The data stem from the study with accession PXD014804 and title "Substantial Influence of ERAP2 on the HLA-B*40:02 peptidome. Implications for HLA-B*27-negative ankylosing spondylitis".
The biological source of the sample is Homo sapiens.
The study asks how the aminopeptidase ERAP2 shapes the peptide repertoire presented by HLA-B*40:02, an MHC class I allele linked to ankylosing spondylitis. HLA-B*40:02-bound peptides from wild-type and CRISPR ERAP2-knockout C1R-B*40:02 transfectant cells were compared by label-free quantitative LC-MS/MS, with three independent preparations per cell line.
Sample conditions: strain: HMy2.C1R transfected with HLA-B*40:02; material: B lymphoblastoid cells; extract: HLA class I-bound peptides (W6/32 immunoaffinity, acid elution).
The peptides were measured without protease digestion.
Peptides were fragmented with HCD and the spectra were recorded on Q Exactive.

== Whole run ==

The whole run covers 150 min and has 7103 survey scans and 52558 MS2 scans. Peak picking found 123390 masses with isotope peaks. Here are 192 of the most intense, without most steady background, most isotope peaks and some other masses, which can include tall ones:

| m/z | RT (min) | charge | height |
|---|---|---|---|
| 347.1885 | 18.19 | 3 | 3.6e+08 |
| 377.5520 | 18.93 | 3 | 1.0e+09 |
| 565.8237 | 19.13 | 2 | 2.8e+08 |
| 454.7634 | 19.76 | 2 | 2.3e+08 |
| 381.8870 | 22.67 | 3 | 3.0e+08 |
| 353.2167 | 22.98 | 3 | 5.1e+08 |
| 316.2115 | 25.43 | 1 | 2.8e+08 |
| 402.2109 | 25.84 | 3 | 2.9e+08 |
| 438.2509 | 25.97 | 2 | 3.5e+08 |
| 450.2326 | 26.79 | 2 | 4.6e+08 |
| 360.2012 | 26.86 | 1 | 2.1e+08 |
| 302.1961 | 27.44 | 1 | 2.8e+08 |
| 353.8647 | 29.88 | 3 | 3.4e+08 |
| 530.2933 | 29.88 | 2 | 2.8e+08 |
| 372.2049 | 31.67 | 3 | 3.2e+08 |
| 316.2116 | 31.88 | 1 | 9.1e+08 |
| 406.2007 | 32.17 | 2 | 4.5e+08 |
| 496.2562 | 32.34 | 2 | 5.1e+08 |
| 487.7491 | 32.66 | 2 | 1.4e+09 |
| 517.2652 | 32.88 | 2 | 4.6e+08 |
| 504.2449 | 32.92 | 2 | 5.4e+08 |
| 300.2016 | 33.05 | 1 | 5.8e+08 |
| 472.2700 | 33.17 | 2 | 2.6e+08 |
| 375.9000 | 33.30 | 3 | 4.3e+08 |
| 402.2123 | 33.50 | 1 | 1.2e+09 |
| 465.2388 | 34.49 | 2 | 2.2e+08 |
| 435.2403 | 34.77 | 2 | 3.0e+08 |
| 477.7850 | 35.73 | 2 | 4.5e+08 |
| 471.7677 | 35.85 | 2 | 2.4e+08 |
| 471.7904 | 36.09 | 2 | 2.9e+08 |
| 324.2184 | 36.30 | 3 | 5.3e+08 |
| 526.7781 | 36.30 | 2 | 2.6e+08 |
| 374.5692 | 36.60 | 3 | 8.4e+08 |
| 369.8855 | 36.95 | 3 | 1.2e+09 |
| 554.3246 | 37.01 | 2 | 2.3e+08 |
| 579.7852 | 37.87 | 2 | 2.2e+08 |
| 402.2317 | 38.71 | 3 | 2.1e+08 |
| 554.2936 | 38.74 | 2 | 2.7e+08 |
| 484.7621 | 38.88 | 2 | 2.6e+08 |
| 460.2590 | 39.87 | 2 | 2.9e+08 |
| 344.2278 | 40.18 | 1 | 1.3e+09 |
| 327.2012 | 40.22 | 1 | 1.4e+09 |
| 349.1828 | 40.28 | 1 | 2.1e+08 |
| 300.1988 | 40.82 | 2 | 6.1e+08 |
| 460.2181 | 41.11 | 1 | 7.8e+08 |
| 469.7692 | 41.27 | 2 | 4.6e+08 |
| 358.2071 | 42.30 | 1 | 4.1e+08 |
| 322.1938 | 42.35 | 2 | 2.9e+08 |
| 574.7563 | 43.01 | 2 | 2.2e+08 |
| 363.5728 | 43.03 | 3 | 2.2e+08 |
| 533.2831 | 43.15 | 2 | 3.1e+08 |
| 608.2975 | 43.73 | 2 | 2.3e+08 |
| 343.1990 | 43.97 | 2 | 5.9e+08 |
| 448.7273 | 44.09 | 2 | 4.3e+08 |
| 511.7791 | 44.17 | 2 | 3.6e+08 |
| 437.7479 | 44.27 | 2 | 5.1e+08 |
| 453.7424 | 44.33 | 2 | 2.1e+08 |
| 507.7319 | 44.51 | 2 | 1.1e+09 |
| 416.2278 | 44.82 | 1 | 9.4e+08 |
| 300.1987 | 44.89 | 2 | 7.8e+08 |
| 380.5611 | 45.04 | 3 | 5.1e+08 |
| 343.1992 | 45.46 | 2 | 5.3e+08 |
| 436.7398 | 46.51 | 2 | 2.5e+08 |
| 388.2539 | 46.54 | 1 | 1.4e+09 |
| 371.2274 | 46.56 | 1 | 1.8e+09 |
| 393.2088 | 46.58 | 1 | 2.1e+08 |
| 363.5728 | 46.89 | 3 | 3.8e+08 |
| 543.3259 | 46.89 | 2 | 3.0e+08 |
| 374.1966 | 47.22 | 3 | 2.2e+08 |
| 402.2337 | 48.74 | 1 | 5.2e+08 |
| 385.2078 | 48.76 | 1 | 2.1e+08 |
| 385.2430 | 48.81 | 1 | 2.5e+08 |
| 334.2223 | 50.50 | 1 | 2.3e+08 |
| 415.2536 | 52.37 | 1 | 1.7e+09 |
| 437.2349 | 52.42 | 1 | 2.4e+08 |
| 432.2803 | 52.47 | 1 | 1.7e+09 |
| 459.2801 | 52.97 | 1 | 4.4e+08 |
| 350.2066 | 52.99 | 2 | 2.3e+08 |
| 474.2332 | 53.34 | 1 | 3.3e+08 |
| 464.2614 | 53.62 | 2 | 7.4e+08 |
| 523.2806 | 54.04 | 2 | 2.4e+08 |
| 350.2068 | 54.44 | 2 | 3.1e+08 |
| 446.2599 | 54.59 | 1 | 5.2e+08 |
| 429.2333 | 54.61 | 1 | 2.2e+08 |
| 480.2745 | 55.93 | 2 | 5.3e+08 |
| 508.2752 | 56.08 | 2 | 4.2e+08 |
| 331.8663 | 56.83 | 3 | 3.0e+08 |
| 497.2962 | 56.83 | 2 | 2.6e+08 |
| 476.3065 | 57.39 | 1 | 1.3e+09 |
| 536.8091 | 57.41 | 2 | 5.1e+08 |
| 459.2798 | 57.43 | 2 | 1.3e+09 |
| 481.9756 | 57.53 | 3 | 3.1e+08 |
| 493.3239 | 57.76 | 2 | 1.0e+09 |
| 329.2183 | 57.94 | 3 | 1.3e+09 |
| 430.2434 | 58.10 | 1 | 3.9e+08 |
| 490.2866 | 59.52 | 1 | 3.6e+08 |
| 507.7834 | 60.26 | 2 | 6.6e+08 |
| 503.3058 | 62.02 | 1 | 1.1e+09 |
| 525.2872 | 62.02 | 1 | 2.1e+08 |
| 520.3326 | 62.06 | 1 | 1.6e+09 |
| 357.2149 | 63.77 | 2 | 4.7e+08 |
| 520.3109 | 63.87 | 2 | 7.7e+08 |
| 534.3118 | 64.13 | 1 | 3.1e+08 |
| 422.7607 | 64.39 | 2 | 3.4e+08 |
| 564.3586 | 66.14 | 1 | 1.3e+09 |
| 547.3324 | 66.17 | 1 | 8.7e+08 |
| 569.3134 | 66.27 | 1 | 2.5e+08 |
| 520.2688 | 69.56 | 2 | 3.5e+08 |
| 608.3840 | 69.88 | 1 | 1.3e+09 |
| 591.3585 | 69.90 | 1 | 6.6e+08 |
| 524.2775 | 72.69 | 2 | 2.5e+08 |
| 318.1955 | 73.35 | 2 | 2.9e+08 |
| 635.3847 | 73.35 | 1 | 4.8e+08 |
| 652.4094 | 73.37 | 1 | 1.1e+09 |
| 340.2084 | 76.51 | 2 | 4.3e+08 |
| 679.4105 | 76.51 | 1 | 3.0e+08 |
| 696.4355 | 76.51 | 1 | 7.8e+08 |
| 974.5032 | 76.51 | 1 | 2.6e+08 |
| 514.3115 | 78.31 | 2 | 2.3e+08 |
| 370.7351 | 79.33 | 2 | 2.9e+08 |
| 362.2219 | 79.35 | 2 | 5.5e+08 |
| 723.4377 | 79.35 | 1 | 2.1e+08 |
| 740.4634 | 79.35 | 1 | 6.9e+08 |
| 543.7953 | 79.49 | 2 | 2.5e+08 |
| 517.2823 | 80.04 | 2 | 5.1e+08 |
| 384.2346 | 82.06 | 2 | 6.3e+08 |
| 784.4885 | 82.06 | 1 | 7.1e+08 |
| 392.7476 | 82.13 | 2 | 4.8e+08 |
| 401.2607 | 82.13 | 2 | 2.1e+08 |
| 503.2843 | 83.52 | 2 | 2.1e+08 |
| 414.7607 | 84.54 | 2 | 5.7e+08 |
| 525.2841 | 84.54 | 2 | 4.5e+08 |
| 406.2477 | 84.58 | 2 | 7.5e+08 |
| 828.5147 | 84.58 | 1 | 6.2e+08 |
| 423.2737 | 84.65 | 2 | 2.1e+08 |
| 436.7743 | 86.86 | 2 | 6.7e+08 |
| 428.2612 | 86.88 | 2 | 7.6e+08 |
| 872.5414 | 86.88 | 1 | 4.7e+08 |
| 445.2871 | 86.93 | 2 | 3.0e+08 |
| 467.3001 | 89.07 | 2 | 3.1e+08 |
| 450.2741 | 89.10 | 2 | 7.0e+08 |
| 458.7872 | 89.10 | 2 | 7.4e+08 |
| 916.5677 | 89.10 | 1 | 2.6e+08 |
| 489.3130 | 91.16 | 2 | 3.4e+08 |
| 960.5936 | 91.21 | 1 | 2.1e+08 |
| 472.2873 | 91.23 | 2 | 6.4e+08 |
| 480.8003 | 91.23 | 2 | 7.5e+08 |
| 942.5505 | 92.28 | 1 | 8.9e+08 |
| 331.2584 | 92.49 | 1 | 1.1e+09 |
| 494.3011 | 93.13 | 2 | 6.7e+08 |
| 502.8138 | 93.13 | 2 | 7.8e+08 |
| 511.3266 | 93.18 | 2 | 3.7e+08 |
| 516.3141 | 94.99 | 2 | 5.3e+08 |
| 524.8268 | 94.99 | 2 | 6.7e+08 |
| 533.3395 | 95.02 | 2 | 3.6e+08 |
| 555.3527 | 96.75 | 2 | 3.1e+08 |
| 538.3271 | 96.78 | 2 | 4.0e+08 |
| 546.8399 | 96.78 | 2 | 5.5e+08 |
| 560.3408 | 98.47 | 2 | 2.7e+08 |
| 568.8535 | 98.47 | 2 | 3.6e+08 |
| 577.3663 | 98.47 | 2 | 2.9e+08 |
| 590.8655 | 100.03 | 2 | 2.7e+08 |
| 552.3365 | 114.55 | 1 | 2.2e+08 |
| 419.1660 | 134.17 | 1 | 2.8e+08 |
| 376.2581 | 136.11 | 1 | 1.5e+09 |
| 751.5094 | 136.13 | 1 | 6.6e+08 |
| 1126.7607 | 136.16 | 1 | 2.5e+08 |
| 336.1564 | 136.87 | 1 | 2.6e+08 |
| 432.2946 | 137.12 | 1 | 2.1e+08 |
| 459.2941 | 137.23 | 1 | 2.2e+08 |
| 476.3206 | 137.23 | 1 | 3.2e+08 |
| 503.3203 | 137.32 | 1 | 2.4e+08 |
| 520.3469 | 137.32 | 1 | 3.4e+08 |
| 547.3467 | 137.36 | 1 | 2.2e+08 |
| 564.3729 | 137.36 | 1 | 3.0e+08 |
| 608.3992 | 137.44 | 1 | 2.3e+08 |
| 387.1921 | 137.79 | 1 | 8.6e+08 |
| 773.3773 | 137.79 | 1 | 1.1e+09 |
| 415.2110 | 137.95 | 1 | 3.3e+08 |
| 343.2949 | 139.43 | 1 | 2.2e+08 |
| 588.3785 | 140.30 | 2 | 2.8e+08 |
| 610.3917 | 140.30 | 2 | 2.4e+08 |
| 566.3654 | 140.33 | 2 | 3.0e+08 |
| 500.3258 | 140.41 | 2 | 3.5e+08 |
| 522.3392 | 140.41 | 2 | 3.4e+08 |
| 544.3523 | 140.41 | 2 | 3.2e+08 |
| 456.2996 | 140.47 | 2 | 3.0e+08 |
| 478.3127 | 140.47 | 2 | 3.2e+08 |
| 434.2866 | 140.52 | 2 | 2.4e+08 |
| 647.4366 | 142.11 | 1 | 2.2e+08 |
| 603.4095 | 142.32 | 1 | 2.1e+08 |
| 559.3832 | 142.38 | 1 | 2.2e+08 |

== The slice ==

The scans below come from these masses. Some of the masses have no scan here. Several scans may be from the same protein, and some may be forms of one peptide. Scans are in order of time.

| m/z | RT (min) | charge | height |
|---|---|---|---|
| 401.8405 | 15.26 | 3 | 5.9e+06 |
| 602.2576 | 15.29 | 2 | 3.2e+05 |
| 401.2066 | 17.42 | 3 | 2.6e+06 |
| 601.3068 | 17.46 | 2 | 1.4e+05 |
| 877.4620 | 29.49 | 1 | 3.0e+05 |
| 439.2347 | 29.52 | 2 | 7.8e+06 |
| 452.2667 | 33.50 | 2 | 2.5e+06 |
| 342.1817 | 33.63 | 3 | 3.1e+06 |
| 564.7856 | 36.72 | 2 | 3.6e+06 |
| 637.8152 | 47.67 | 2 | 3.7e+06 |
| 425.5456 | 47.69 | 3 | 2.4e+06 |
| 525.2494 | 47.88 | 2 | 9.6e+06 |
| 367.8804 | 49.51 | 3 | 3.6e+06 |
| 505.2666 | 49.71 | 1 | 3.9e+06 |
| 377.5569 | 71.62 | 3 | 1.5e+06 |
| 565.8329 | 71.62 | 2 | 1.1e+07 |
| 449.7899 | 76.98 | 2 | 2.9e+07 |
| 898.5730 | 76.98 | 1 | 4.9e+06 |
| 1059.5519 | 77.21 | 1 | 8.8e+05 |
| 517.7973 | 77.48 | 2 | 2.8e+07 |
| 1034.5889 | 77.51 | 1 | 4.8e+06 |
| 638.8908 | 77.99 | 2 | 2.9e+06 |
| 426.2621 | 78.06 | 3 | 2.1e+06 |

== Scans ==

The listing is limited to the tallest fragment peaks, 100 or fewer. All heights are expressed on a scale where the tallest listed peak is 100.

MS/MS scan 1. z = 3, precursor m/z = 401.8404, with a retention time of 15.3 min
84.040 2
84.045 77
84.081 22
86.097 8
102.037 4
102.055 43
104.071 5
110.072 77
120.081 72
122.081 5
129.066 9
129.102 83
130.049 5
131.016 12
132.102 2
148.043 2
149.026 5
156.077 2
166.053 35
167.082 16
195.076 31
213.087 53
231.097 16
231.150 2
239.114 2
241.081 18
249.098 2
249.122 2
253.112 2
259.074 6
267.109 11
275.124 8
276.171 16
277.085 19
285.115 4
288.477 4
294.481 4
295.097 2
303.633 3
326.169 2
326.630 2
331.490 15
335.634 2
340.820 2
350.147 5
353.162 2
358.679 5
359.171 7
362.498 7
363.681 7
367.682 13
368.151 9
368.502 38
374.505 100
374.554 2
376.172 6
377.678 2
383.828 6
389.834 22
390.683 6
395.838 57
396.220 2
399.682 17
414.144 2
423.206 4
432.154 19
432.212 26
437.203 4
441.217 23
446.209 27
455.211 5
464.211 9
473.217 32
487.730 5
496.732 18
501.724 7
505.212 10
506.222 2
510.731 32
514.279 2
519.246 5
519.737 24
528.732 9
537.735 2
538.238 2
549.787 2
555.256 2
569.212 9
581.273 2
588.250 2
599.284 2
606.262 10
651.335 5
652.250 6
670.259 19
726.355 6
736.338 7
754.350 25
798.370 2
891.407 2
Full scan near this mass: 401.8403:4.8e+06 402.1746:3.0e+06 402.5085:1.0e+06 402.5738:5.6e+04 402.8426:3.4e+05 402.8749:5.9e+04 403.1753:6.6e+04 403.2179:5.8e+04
Candidate: EEFKTHHEM(+15.99) [0.99]
Protein: Bcl-2-associated transcription factor 1 (BCLAF1, Q9NYF8)
Peaks accounted for: 84.045 [immonium E-H2O]; 110.072 [immonium H]; 120.081 [immonium F]; 395.838 [prec-H2O 3+]; 102.055 [a1]; 166.053 [y1]; 473.217 [y7 2+]; 510.731 [b8-H2O 2+]; 446.209 [b7-H2O 2+]; 754.350 [b6-H2O]; 519.737 [b8 2+]; 441.217 [y7-CH4SO 2+]; 84.081 [immonium K-NH3]; 432.154 [y3]; 277.085 [y2-H2O]; 670.259 [y5]; 241.081 [b2-H2O]; 399.682 [y6 2+]; 231.097 [a2]; 276.171 [internal FK]; 367.682 [y6-CH4SO 2+]; 267.109 [internal HE]; 606.262 [y5-CH4SO]; 505.212 [y4-CH4SO]; 528.732 [y8-H2O 2+]; 464.211 [y7-H2O 2+]; 569.212 [y4]; 275.124 [internal HH]; 376.172 [internal THH]; 652.250 [y5-H2O]; 390.683 [y6-H2O 2+]; 455.211 [b7 2+]; 285.115 [y4 2+]; 303.633 [y5-CH4SO 2+]; 295.097 [y2]; 335.634 [y5 2+]; 148.043 [y1-H2O]; 249.098 [internal HE-H2O]; 239.114 [internal TH]; 538.238 [y8 2+ isotope]; 414.144 [y3-H2O]; 377.678 [b6-H2O 2+]; 253.112 [y4-CH4SO 2+]; 798.370 [y6]; 891.407 [b7-H2O]; 537.735 [y8 2+]; 326.630 [y5-H2O 2+]; 514.279 [internal FKTH]

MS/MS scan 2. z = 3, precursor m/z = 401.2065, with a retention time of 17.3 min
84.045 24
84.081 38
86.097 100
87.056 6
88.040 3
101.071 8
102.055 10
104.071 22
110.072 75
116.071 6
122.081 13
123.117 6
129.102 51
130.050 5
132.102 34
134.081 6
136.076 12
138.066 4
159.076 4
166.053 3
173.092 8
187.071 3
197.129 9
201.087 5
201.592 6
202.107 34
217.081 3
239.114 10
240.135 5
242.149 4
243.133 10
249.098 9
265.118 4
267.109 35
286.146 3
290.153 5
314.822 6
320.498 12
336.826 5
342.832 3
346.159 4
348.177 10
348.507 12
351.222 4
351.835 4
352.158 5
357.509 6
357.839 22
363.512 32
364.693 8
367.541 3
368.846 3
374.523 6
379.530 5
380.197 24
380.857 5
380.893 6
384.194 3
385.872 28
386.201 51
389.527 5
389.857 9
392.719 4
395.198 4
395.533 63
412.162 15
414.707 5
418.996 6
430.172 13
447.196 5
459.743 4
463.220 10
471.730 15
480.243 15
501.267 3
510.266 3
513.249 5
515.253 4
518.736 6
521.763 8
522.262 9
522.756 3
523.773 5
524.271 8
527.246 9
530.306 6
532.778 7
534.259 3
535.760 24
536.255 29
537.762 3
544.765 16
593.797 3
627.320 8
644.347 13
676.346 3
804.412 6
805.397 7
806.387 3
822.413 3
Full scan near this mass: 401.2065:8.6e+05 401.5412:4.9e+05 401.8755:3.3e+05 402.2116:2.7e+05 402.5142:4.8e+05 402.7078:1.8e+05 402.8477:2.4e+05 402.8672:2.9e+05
Candidate: HEYKNRNQL [0.99]
Protein: Chromodomain-helicase-DNA-binding protein 8 (CHD8, Q9HCK8)
Peaks accounted for: 86.097 [immonium L/I]; 110.072 [immonium H]; 395.533 [prec-NH3 3+]; 84.081 [immonium K-NH3]; 267.109 [b2]; 132.102 [y1]; 535.760 [b8 2+]; 84.045 [immonium E-H2O]; 471.730 [b7 2+]; 412.162 [b3-H2O]; 430.172 [b3]; 644.347 [y5]; 136.076 [immonium Y]; 102.055 [immonium E]; 239.114 [a2]; 243.133 [y2-NH3]; 463.220 [b7-NH3 2+]; 527.246 [b8-NH3 2+]; 249.098 [b2-H2O]; 101.071 [immonium Q]; 627.320 [y5-NH3]; 532.778 [y8 2+]; 87.056 [immonium N]; 530.306 [y4]; 523.773 [y8-H2O 2+]; 513.249 [internal NRNQ]; 414.707 [b6 2+]; 459.743 [y7-NH3 2+]; 242.149 [y2-H2O]

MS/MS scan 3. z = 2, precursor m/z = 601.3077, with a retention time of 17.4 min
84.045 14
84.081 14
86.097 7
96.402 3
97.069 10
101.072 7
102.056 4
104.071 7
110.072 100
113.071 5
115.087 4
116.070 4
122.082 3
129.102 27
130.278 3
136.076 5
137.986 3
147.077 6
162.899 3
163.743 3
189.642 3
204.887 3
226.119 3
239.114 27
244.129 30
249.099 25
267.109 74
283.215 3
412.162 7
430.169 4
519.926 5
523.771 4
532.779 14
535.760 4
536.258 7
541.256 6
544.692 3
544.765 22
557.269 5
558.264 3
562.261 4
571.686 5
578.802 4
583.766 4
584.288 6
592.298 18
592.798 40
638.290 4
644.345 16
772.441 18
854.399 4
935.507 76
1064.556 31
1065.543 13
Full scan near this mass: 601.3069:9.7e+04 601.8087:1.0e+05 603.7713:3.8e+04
Same neutral mass as scan 2, at another charge and at about the same time. Recurring here: scan 2's b2, b3, b8 2+, y5 and y8 2+.
Candidate: HEYKNRNQL [0.99]
Protein: Chromodomain-helicase-DNA-binding protein 8 (CHD8, Q9HCK8)
Peaks accounted for: 110.072 [immonium H]; 935.507 [y7]; 267.109 [b2]; 592.798 [prec-NH3 2+]; 1064.556 [y8]; 239.114 [a2]; 249.099 [b2-H2O]; 592.298 [prec-H2O 2+]; 772.441 [y6]; 644.345 [y5]; 84.081 [immonium K-NH3]; 84.045 [immonium E-H2O]; 532.779 [y8 2+]; 412.162 [b3-H2O]; 86.097 [immonium L/I]; 101.072 [immonium Q]; 136.076 [immonium Y]; 535.760 [b8 2+]; 430.169 [b3]; 102.056 [immonium E]; 523.771 [y8-H2O 2+]; 558.264 [b4]

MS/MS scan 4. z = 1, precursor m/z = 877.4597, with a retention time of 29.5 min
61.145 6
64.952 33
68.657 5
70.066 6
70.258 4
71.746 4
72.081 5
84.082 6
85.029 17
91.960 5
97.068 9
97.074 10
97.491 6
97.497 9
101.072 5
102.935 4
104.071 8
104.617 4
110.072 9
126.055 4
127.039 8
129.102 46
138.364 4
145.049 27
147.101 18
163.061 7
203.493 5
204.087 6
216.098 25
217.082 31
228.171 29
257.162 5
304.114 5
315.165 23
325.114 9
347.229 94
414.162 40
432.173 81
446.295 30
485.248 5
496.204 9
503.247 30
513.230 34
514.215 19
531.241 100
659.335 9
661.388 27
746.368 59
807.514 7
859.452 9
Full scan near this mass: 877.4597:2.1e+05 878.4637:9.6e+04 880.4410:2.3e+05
Candidate: SESQVKSL [0.99]
Protein: Serine/threonine-protein phosphatase 2A catalytic subunit alpha isoform (PPP2CA, P67775)
Peaks accounted for: 531.241 [b5]; 347.229 [y3]; 432.173 [b4]; 746.368 [b7]; 414.162 [b4-H2O]; 513.230 [b5-H2O]; 217.082 [b2]; 446.295 [y4]; 503.247 [a5]; 228.171 [internal VK]; 661.388 [y6]; 216.098 [internal SQ]; 315.165 [internal SQV]; 514.215 [b5-NH3]; 859.452 [prec-H2O]; 659.335 [b6]; 84.082 [immonium K-NH3]; 101.072 [immonium Q]; 72.081 [immonium V]; 304.114 [b3]

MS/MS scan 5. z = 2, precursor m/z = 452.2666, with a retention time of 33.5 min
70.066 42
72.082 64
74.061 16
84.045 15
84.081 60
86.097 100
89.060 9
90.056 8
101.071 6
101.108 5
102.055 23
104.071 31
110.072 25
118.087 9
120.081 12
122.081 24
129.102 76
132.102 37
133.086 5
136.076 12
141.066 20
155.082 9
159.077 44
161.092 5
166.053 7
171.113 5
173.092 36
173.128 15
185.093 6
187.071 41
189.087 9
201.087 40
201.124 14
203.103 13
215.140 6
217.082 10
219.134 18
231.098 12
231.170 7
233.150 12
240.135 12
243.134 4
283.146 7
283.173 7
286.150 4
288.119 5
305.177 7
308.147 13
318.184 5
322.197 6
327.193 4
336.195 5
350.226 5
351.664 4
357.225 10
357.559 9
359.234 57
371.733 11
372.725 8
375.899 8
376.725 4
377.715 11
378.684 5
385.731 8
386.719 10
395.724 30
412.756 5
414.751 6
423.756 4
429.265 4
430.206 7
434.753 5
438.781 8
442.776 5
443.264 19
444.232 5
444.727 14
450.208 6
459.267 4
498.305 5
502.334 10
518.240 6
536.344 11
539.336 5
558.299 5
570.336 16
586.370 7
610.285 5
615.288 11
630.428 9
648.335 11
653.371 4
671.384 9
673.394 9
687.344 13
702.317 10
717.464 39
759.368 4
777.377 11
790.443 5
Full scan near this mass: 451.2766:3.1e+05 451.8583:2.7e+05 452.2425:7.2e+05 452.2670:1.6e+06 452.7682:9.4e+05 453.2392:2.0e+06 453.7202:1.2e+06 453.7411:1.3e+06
Candidate: GESKRITL [0.99]
Protein: Chromodomain-helicase-DNA-binding protein 8 (CHD8, Q9HCK8)
Peaks accounted for: 86.097 [immonium L/I]; 84.081 [immonium K-NH3]; 359.234 [y6 2+]; 159.077 [a2]; 187.071 [b2]; 717.464 [y6]; 132.102 [y1]; 102.055 [immonium E]; 443.264 [prec-H2O 2+]; 74.061 [immonium T]; 84.045 [immonium E-H2O]; 233.150 [y2]; 377.715 [b7-H2O 2+]; 386.719 [b7 2+]; 502.334 [y4]; 671.384 [b6]; 630.428 [y5]; 414.751 [y7-H2O 2+]; 215.140 [y2-H2O]; 336.195 [b6 2+]; 558.299 [b5]; 101.108 [immonium K]; 350.226 [y6-H2O 2+]; 423.756 [y7 2+]; 327.193 [b6-H2O 2+]; 653.371 [b6-H2O]

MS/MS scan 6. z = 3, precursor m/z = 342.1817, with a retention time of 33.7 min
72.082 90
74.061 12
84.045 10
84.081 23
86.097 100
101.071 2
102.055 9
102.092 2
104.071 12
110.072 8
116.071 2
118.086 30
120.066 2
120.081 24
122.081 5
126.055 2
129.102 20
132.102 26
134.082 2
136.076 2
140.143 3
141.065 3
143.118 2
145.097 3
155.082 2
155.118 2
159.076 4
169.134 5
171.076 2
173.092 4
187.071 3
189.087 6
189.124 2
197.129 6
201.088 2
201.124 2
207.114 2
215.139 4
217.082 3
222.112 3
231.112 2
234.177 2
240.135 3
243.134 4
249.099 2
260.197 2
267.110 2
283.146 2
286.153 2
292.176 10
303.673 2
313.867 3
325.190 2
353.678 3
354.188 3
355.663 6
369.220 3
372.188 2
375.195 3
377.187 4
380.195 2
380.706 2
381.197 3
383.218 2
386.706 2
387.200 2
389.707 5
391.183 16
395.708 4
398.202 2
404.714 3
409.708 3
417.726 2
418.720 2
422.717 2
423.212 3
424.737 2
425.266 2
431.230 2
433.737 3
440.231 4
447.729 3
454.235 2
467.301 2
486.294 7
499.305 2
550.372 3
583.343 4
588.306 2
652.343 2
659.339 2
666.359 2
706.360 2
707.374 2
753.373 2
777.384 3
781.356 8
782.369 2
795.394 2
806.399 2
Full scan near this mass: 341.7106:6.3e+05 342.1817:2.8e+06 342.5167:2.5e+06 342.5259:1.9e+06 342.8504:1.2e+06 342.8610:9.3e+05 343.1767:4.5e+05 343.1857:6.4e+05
Candidate: KEKDSFTAV [0.70]; else none of these [0.30]
Protein: Structural maintenance of chromosomes flexible hinge domain-containing protein 1 (SMCHD1, A6NHR9), if the peptide is right
Peaks accounted for: 72.082 [immonium V]; 118.086 [y1]; 120.081 [immonium F]; 84.081 [immonium K-NH3]; 74.061 [immonium T]; 84.045 [immonium E-H2O]; 102.055 [immonium E]; 409.708 [b7-H2O 2+]; 240.135 [b2-H2O]; 369.220 [b3-NH3]; 375.195 [y7-H2O 2+]; 588.306 [b5]; 454.235 [b8 2+]; 189.124 [y2]

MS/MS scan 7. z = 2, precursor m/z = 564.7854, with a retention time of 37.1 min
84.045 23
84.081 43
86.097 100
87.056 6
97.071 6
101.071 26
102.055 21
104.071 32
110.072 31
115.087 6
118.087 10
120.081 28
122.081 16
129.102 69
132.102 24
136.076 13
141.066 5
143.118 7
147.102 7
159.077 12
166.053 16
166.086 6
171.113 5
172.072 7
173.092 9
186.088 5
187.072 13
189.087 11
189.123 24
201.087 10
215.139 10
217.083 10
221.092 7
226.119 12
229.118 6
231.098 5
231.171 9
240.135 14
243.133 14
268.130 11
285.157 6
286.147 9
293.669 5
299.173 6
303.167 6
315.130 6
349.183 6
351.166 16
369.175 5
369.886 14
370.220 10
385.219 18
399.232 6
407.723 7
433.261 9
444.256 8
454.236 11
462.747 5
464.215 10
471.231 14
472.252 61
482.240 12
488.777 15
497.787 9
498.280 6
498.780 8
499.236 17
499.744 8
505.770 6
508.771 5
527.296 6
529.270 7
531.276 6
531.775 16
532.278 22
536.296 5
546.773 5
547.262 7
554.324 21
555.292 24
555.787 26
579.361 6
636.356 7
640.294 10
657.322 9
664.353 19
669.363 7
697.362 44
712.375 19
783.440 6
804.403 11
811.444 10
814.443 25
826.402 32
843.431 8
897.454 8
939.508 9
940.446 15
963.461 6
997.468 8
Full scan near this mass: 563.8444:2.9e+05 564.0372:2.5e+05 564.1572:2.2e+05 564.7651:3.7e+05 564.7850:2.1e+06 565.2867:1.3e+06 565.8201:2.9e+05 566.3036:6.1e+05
Candidate: REVSPQENGL [0.99]
Protein: Transcription factor TFIIIB component B'' homolog (BDP1, A6H8Y1)
Peaks accounted for: 86.097 [immonium L/I]; 472.252 [b4]; 697.362 [b6]; 826.402 [b7]; 101.071 [immonium Q]; 555.787 [prec-H2O 2+]; 132.102 [y1]; 189.123 [y2]; 84.045 [immonium E-H2O]; 102.055 [immonium E]; 385.219 [b3]; 499.236 [b9 2+]; 940.446 [b8]; 454.236 [b4-H2O]; 640.294 [y6-NH3]; 286.147 [b2]; 657.322 [y6]; 444.256 [a4]; 843.431 [y8]; 997.468 [b9]; 669.363 [a6]; 285.157 [b5 2+]; 349.183 [b6 2+]; 87.056 [immonium N]; 303.167 [y3]; 171.113 [y2-H2O]

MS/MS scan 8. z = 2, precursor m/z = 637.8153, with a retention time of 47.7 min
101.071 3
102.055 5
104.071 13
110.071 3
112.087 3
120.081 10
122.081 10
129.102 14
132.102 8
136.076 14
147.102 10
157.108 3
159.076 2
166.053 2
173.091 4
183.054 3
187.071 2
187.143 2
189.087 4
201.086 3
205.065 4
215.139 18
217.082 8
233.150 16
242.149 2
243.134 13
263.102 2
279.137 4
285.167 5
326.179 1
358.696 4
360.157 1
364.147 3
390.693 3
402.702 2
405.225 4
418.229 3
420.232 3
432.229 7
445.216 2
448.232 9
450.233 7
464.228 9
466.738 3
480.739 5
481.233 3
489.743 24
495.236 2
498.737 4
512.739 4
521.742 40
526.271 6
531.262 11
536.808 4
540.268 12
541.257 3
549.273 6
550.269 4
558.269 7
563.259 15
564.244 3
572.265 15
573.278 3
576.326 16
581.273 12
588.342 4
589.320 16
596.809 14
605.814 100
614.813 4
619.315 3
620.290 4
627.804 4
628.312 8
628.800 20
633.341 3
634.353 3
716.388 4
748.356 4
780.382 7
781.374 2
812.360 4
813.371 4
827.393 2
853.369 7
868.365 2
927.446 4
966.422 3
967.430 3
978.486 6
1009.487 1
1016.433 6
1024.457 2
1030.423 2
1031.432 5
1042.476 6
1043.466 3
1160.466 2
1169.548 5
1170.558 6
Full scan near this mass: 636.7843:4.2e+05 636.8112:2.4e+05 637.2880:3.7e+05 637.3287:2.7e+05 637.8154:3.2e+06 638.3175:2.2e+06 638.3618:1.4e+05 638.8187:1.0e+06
Candidate: RQYKGM(+15.99)FDTL [0.98]
Protein: Solute carrier family 25 member 32 (SLC25A32, Q9H2D1)
Peaks accounted for: 605.814 [prec-CH4SO 2+]; 521.742 [b8 2+]; 628.800 [prec-H2O 2+]; 215.139 [y2-H2O]; 233.150 [y2]; 576.326 [b4]; 563.259 [b9-H2O 2+]; 572.265 [b9 2+]; 136.076 [immonium Y]; 120.081 [immonium F]; 464.228 [b7 2+]; 448.232 [b3]; 132.102 [y1]; 780.382 [b6]; 1042.476 [b8]; 285.167 [b2]; 512.739 [b8-H2O 2+]; 927.446 [b7]; 390.693 [b6 2+]; 112.087 [immonium R-NH3]; 101.071 [immonium Q]; 633.341 [b5]; 420.232 [a3]; 364.147 [internal FDT]; 827.393 [y7]; 1024.457 [b8-H2O]

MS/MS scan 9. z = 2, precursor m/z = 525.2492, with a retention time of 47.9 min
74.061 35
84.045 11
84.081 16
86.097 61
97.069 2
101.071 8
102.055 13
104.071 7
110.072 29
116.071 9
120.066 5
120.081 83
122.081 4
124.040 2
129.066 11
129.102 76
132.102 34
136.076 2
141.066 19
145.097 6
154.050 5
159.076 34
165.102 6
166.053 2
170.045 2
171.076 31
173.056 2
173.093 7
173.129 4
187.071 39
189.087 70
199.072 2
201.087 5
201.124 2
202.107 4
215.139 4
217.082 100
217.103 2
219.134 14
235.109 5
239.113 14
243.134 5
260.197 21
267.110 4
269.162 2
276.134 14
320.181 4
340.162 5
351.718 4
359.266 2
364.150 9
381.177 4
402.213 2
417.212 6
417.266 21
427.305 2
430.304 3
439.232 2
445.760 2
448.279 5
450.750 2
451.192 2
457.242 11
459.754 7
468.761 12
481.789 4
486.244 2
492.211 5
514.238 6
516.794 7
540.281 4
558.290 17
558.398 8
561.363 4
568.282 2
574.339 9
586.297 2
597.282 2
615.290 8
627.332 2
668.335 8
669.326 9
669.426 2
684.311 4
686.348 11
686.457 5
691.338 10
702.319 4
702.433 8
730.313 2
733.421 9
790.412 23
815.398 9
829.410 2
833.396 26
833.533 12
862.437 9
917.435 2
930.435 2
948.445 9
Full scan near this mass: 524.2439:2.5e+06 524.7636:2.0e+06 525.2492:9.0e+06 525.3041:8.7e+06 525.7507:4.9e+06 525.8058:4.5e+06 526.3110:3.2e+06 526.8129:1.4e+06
Candidate: TDFQTHTSL [0.99]
Protein: Serine/threonine-protein kinase 11-interacting protein (STK11IP, Q8N1F8)
Peaks accounted for: 217.082 [b2]; 120.081 [immonium F]; 189.087 [a2]; 86.097 [immonium L/I]; 74.061 [a1]; 132.102 [y1]; 110.072 [immonium H]; 558.290 [y5]; 276.134 [internal FQ]; 219.134 [y2]; 239.113 [internal TH]; 84.045 [immonium Q-NH3]; 457.242 [y4]; 686.348 [y6]; 948.445 [y8]; 815.398 [y7-H2O]; 364.150 [b3]; 669.326 [y6-NH3]; 101.071 [immonium Q]; 668.335 [y6-H2O]; 417.212 [y7 2+]; 514.238 [internal FQTH]; 340.162 [internal THT]; 492.211 [b4]; 540.281 [y5-H2O]; 702.319 [a6]; 320.181 [y3]; 439.232 [y4-H2O]; 201.124 [y2-H2O]; 199.072 [b2-H2O]; 730.313 [b6]; 930.435 [y8-H2O]; 451.192 [b8-NH3 2+]

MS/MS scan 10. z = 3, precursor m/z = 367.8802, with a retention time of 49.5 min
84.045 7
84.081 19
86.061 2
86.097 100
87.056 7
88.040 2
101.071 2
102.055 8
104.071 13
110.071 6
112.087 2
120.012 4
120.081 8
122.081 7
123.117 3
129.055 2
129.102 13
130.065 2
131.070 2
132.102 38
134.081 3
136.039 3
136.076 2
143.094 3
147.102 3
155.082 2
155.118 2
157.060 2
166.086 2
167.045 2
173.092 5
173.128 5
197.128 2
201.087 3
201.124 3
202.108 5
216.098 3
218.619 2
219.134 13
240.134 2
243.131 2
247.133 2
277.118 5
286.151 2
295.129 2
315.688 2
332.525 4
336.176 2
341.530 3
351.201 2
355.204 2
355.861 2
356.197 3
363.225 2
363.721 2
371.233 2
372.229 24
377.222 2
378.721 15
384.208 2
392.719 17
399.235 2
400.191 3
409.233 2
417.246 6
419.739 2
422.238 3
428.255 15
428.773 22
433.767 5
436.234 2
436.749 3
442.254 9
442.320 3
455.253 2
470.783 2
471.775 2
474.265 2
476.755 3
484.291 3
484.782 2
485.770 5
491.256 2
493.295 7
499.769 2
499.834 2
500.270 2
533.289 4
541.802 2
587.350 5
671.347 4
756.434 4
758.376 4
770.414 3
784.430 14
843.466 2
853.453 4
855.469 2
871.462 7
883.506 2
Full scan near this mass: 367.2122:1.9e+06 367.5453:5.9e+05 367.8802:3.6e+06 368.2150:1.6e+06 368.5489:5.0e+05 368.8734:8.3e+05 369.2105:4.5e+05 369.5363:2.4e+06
Candidate: KEREGALVSL [0.90]
Protein: Transmembrane and coiled-coil domain-containing protein 6 (TMCO6, Q96DC7)
Peaks accounted for: 86.097 [immonium L/I]; 132.102 [y1]; 84.081 [immonium K-NH3]; 392.719 [b7 2+]; 784.430 [b7]; 219.134 [y2]; 442.254 [b8 2+]; 102.055 [immonium E]; 84.045 [immonium E-H2O]; 485.770 [b9 2+]; 756.434 [a7]; 671.347 [b6]; 201.124 [y2-H2O]; 336.176 [b6 2+]; 112.087 [immonium R-NH3]; 883.506 [b8]; 240.134 [b2-H2O]; 384.208 [b7-NH3 2+]

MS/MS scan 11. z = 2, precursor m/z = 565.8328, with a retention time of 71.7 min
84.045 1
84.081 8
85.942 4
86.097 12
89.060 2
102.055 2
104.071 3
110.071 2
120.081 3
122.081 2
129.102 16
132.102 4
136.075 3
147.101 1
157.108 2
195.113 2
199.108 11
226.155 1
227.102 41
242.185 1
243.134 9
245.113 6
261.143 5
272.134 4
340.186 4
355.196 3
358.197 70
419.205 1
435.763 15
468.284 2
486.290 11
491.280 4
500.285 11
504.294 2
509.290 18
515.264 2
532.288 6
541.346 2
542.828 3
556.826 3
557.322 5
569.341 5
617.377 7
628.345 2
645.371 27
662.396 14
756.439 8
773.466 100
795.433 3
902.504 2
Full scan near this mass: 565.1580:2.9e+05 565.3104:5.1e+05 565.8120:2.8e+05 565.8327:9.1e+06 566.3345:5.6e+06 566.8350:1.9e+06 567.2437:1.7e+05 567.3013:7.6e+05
Candidate: RDFLLKPEL [0.99]
Protein: ATP-dependent RNA helicase DDX39A (DDX39A, O00148) (or a close relative)
Peaks accounted for: 773.466 [b6]; 358.197 [y3]; 227.102 [internal PE]; 645.371 [b5]; 435.763 [b7 2+]; 86.097 [immonium L/I]; 199.108 [internal PE-CO]; 486.290 [y4]; 500.285 [b8 2+]; 243.134 [y2-H2O]; 756.439 [b6-NH3]; 84.081 [immonium K-NH3]; 617.377 [a5]; 532.288 [b4]; 261.143 [y2]; 557.322 [prec-NH3 2+]; 340.186 [y3-H2O]; 132.102 [y1]; 491.280 [b8-H2O 2+]; 272.134 [b2]; 355.196 [internal KPE]; 120.081 [immonium F]; 556.826 [prec-H2O 2+]; 468.284 [y4-H2O]; 102.055 [immonium E]; 504.294 [a4]; 628.345 [b5-NH3]; 515.264 [b4-NH3]; 84.045 [immonium E-H2O]; 242.185 [internal LK]; 419.205 [b3]; 226.155 [internal KP]

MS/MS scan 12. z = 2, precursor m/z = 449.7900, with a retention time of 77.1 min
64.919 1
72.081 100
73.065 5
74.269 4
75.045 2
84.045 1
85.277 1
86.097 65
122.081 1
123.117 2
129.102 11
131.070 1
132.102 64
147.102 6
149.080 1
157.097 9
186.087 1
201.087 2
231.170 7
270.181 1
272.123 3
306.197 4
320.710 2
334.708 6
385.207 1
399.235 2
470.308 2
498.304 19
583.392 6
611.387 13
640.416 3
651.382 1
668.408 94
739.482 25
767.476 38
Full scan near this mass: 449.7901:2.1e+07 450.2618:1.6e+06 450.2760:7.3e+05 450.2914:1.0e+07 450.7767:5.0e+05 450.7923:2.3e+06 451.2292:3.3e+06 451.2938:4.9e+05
Candidate: REIVIGVL [0.95]
Protein: Max-like protein X (MLX, Q9UH92)
Peaks accounted for: 72.081 [immonium V]; 668.408 [b6]; 86.097 [immonium L/I]; 132.102 [y1]; 767.476 [b7]; 739.482 [a7]; 498.304 [b4]; 611.387 [b5]; 129.102 [internal GV-CO]; 157.097 [internal GV]; 231.170 [y2]; 583.392 [a5]; 334.708 [b6 2+]; 306.197 [b5 2+]; 640.416 [a6]; 470.308 [a4]; 399.235 [b3]; 270.181 [y3-H2O]; 651.382 [b6-NH3]; 84.045 [immonium E-H2O]

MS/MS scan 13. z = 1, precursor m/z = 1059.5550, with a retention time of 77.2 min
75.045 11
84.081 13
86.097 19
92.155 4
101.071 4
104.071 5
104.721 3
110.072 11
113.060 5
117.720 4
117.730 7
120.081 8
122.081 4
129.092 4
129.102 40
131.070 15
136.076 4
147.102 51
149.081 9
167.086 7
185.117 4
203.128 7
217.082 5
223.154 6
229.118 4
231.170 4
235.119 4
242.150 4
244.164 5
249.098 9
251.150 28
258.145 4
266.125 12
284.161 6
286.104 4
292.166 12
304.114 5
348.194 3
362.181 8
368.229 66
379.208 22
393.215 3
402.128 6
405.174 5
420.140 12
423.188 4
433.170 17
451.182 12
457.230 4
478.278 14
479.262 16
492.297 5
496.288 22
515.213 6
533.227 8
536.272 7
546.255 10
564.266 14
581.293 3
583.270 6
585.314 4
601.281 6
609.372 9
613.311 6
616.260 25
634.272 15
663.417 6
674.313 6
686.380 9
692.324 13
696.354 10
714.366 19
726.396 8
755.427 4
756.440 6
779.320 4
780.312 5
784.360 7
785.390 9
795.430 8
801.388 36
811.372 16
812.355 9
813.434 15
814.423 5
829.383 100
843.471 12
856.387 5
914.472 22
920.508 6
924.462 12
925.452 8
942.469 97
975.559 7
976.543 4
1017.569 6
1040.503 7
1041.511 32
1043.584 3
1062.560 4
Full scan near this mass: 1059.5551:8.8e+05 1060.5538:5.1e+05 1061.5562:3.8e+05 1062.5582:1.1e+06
Candidate: SESFIQHIV [0.90]
Protein: Bcl-2-associated transcription factor 1 (BCLAF1, Q9NYF8)
Peaks accounted for: 829.383 [b7]; 942.469 [b8]; 368.229 [y3]; 801.388 [a7]; 251.150 [internal HI]; 496.288 [y4]; 379.208 [internal IQH]; 914.472 [a8]; 86.097 [immonium L/I]; 433.170 [b4-H2O]; 479.262 [y4-NH3]; 811.372 [b7-H2O]; 564.266 [b5]; 478.278 [y4-H2O]; 692.324 [b6]; 266.125 [internal QH]; 451.182 [b4]; 924.462 [b8-H2O]; 843.471 [y7]; 110.072 [immonium H]; 546.255 [b5-H2O]; 609.372 [y5]; 812.355 [b7-NH3]; 120.081 [immonium F]; 536.272 [a5]; 674.313 [b6-H2O]; 223.154 [internal HI-CO]; 756.440 [y6]; 492.297 [internal IQHI]; 217.082 [b2]; 304.114 [b3]; 242.150 [internal IQ]; 423.188 [a4]; 231.170 [y2]; 101.071 [immonium Q]; 348.194 [internal SFI]

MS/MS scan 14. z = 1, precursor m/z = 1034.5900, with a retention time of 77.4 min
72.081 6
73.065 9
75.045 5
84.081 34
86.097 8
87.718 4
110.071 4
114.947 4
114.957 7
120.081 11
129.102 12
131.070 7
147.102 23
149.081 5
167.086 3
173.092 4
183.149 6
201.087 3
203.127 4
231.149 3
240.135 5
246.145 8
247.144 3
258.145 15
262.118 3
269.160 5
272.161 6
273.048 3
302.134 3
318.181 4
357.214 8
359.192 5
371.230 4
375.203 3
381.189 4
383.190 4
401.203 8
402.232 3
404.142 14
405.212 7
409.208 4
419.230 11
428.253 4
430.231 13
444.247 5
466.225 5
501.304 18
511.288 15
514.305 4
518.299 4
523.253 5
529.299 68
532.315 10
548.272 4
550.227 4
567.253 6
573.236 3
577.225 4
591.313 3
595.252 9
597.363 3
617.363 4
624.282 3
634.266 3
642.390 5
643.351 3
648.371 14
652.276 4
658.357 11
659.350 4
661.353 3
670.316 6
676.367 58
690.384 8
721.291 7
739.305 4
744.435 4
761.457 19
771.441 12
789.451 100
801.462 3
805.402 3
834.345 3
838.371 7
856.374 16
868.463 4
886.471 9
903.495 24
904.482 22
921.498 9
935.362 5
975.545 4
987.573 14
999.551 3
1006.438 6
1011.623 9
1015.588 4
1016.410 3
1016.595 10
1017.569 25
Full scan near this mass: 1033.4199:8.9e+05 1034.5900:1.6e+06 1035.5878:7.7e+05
Candidate: KETAVFINI [0.99]
Protein: Glyoxylate reductase/hydroxypyruvate reductase (GRHPR, Q9UBQ7)
Peaks accounted for: 789.451 [b7]; 529.299 [b5]; 676.367 [b6]; 84.081 [immonium K-NH3]; 1017.569 [prec-NH3]; 903.495 [b8]; 761.457 [a7]; 501.304 [a5]; 258.145 [b2]; 511.288 [b5-H2O]; 648.371 [a6]; 430.231 [b4]; 771.441 [b7-H2O]; 419.230 [internal TAVF]; 120.081 [immonium F]; 658.357 [b6-H2O]; 886.471 [b8-NH3]; 246.145 [y2]; 401.203 [internal ETAV]; 86.097 [immonium L/I]; 72.081 [immonium V]; 272.161 [internal TAV]; 359.192 [b3]; 318.181 [internal AVF]; 173.092 [internal TA]; 375.203 [internal FIN]; 247.144 [internal VF]; 302.134 [internal ETA]; 402.232 [a4]

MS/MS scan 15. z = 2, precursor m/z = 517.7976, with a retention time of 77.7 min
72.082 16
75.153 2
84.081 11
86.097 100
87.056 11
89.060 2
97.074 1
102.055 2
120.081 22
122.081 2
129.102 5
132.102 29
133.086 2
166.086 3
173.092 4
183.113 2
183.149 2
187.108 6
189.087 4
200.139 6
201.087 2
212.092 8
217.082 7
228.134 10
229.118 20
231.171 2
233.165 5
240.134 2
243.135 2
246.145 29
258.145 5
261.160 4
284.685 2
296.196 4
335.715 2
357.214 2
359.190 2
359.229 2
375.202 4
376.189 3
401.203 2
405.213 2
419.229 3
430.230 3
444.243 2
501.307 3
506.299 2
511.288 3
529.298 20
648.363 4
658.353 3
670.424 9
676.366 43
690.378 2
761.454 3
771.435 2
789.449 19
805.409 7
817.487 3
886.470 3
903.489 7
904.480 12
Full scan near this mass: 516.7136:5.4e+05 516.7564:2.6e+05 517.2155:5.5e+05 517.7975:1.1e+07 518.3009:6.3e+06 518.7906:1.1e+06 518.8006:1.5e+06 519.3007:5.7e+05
The same neutral mass as scan 14, at another charge and at about the same time. Recurring here: that scan's b2, b3, b4, b5, b6, b7, b8 and y2.
Candidate: KETAVFINI [0.99]
Protein: Glyoxylate reductase/hydroxypyruvate reductase (GRHPR, Q9UBQ7)
Peaks accounted for: 86.097 [immonium L/I]; 676.366 [b6]; 132.102 [y1]; 246.145 [y2]; 120.081 [immonium F]; 229.118 [y2-NH3]; 529.298 [b5]; 789.449 [b7]; 72.082 [immonium V]; 87.056 [immonium N]; 84.081 [immonium K-NH3]; 228.134 [y2-H2O]; 903.489 [b8]; 258.145 [b2]; 233.165 [internal FI-CO]; 173.092 [internal TA]; 375.202 [internal FIN]; 261.160 [internal FI]; 430.230 [b4]; 761.454 [a7]; 501.307 [a5]; 886.470 [b8-NH3]; 511.288 [b5-H2O]; 658.353 [b6-H2O]; 419.229 [internal TAVF]; 102.055 [immonium E]; 771.435 [b7-H2O]; 359.229 [y3]; 240.134 [b2-H2O]; 359.190 [b3]; 401.203 [internal ETAV]; 506.299 [y4]

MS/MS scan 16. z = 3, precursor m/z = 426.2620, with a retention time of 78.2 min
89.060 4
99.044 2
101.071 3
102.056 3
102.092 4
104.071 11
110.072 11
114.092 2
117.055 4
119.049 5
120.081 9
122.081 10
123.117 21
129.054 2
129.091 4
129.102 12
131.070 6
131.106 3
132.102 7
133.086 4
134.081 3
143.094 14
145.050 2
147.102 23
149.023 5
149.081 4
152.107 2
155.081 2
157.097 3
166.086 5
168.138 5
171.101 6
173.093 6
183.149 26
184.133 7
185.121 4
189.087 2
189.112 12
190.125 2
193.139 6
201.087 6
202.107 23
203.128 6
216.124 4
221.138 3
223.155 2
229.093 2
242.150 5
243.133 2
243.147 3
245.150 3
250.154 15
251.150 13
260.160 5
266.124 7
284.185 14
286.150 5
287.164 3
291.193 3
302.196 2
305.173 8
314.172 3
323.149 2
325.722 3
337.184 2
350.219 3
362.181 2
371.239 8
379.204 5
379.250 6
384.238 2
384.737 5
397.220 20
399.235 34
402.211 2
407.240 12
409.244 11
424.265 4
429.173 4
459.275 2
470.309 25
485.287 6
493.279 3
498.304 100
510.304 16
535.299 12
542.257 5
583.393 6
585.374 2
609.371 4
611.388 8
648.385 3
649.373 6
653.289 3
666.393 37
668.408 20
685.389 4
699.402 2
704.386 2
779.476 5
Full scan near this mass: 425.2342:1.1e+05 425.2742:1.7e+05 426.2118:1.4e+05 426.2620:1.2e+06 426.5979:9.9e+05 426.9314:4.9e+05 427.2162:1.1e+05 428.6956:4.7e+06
Relative to scan 12, the neutral mass is about 378.20 Da heavier. Shared peaks include scan 12's b3, b4, b5, b6 and y1. Shifted by that mass: scan 12's y2 to 609.371 (y5 here).
Candidate: REIVIGVLHQL [0.99]
Protein: Max-like protein X (MLX, Q9UH92)
Peaks accounted for: 498.304 [b4]; 666.393 [y6]; 399.235 [b3]; 470.309 [a4]; 397.220 [y3]; 668.408 [b6]; 510.304 [y4]; 407.240 [internal GVLH]; 110.072 [immonium H]; 371.239 [a3]; 611.388 [b5]; 132.102 [y1]; 583.393 [a5]; 779.476 [y7]; 286.150 [b2]; 260.160 [y2]; 242.150 [y2-H2O]; 609.371 [y5]; 102.056 [immonium E]; 101.071 [immonium Q]; 493.279 [y4-NH3]; 350.219 [internal VLH]; 243.133 [y2-NH3]; 384.238 [b7 2+]; 114.092 [y1-H2O]

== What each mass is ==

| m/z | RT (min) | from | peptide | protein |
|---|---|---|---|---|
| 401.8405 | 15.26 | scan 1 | EEFKTHHEM(+15.99) | BCLAF1 |
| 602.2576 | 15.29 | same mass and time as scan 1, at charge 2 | EEFKTHHEM(+15.99) | BCLAF1 |
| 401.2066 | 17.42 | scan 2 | HEYKNRNQL | CHD8 |
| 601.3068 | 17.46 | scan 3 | HEYKNRNQL | CHD8 |
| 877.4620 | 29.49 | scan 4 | SESQVKSL | PPP2CA |
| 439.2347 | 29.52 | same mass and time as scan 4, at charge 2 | SESQVKSL | PPP2CA |
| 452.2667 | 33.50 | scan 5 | GESKRITL | CHD8 |
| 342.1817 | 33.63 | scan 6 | KEKDSFTAV (uncertain) | SMCHD1, if the peptide is right |
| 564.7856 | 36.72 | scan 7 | REVSPQENGL | BDP1 |
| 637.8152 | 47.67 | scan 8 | RQYKGM(+15.99)FDTL | SLC25A32 |
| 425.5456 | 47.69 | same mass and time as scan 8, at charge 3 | RQYKGM(+15.99)FDTL | SLC25A32 |
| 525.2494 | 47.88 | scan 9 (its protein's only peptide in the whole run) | TDFQTHTSL | STK11IP (rests on one peptide) |
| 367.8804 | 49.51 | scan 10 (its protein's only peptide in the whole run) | KEREGALVSL | TMCO6 (rests on one peptide) |
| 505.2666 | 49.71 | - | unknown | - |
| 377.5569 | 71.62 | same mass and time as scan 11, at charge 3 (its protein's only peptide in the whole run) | RDFLLKPEL | DDX39A (or a close relative) (rests on one peptide) |
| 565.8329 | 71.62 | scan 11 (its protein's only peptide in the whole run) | RDFLLKPEL | DDX39A (or a close relative) (rests on one peptide) |
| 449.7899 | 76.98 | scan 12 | REIVIGVL | MLX |
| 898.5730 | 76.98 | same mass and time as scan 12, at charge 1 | REIVIGVL | MLX |
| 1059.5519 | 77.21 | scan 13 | SESFIQHIV | BCLAF1 |
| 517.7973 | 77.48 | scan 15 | KETAVFINI | GRHPR |
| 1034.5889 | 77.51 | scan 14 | KETAVFINI | GRHPR |
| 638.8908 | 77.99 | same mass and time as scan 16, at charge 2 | REIVIGVLHQL | MLX |
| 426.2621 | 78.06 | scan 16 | REIVIGVLHQL | MLX |

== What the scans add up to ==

- Scans 1 and 13: 2 peptides of Bcl-2-associated transcription factor 1 (BCLAF1, Q9NYF8). These scans cover residues 602-610 and 775-783 of its 920 residues.
- Scans 2, 3 and 5: 2 peptides of Chromodomain-helicase-DNA-binding protein 8 (CHD8, Q9HCK8). These scans cover residues 282-289 and 803-811 of its 2581 residues.
- Scans 12 and 16: 2 peptides of Max-like protein X (MLX, Q9UH92). These scans cover residues 283-293 of its 298 residues.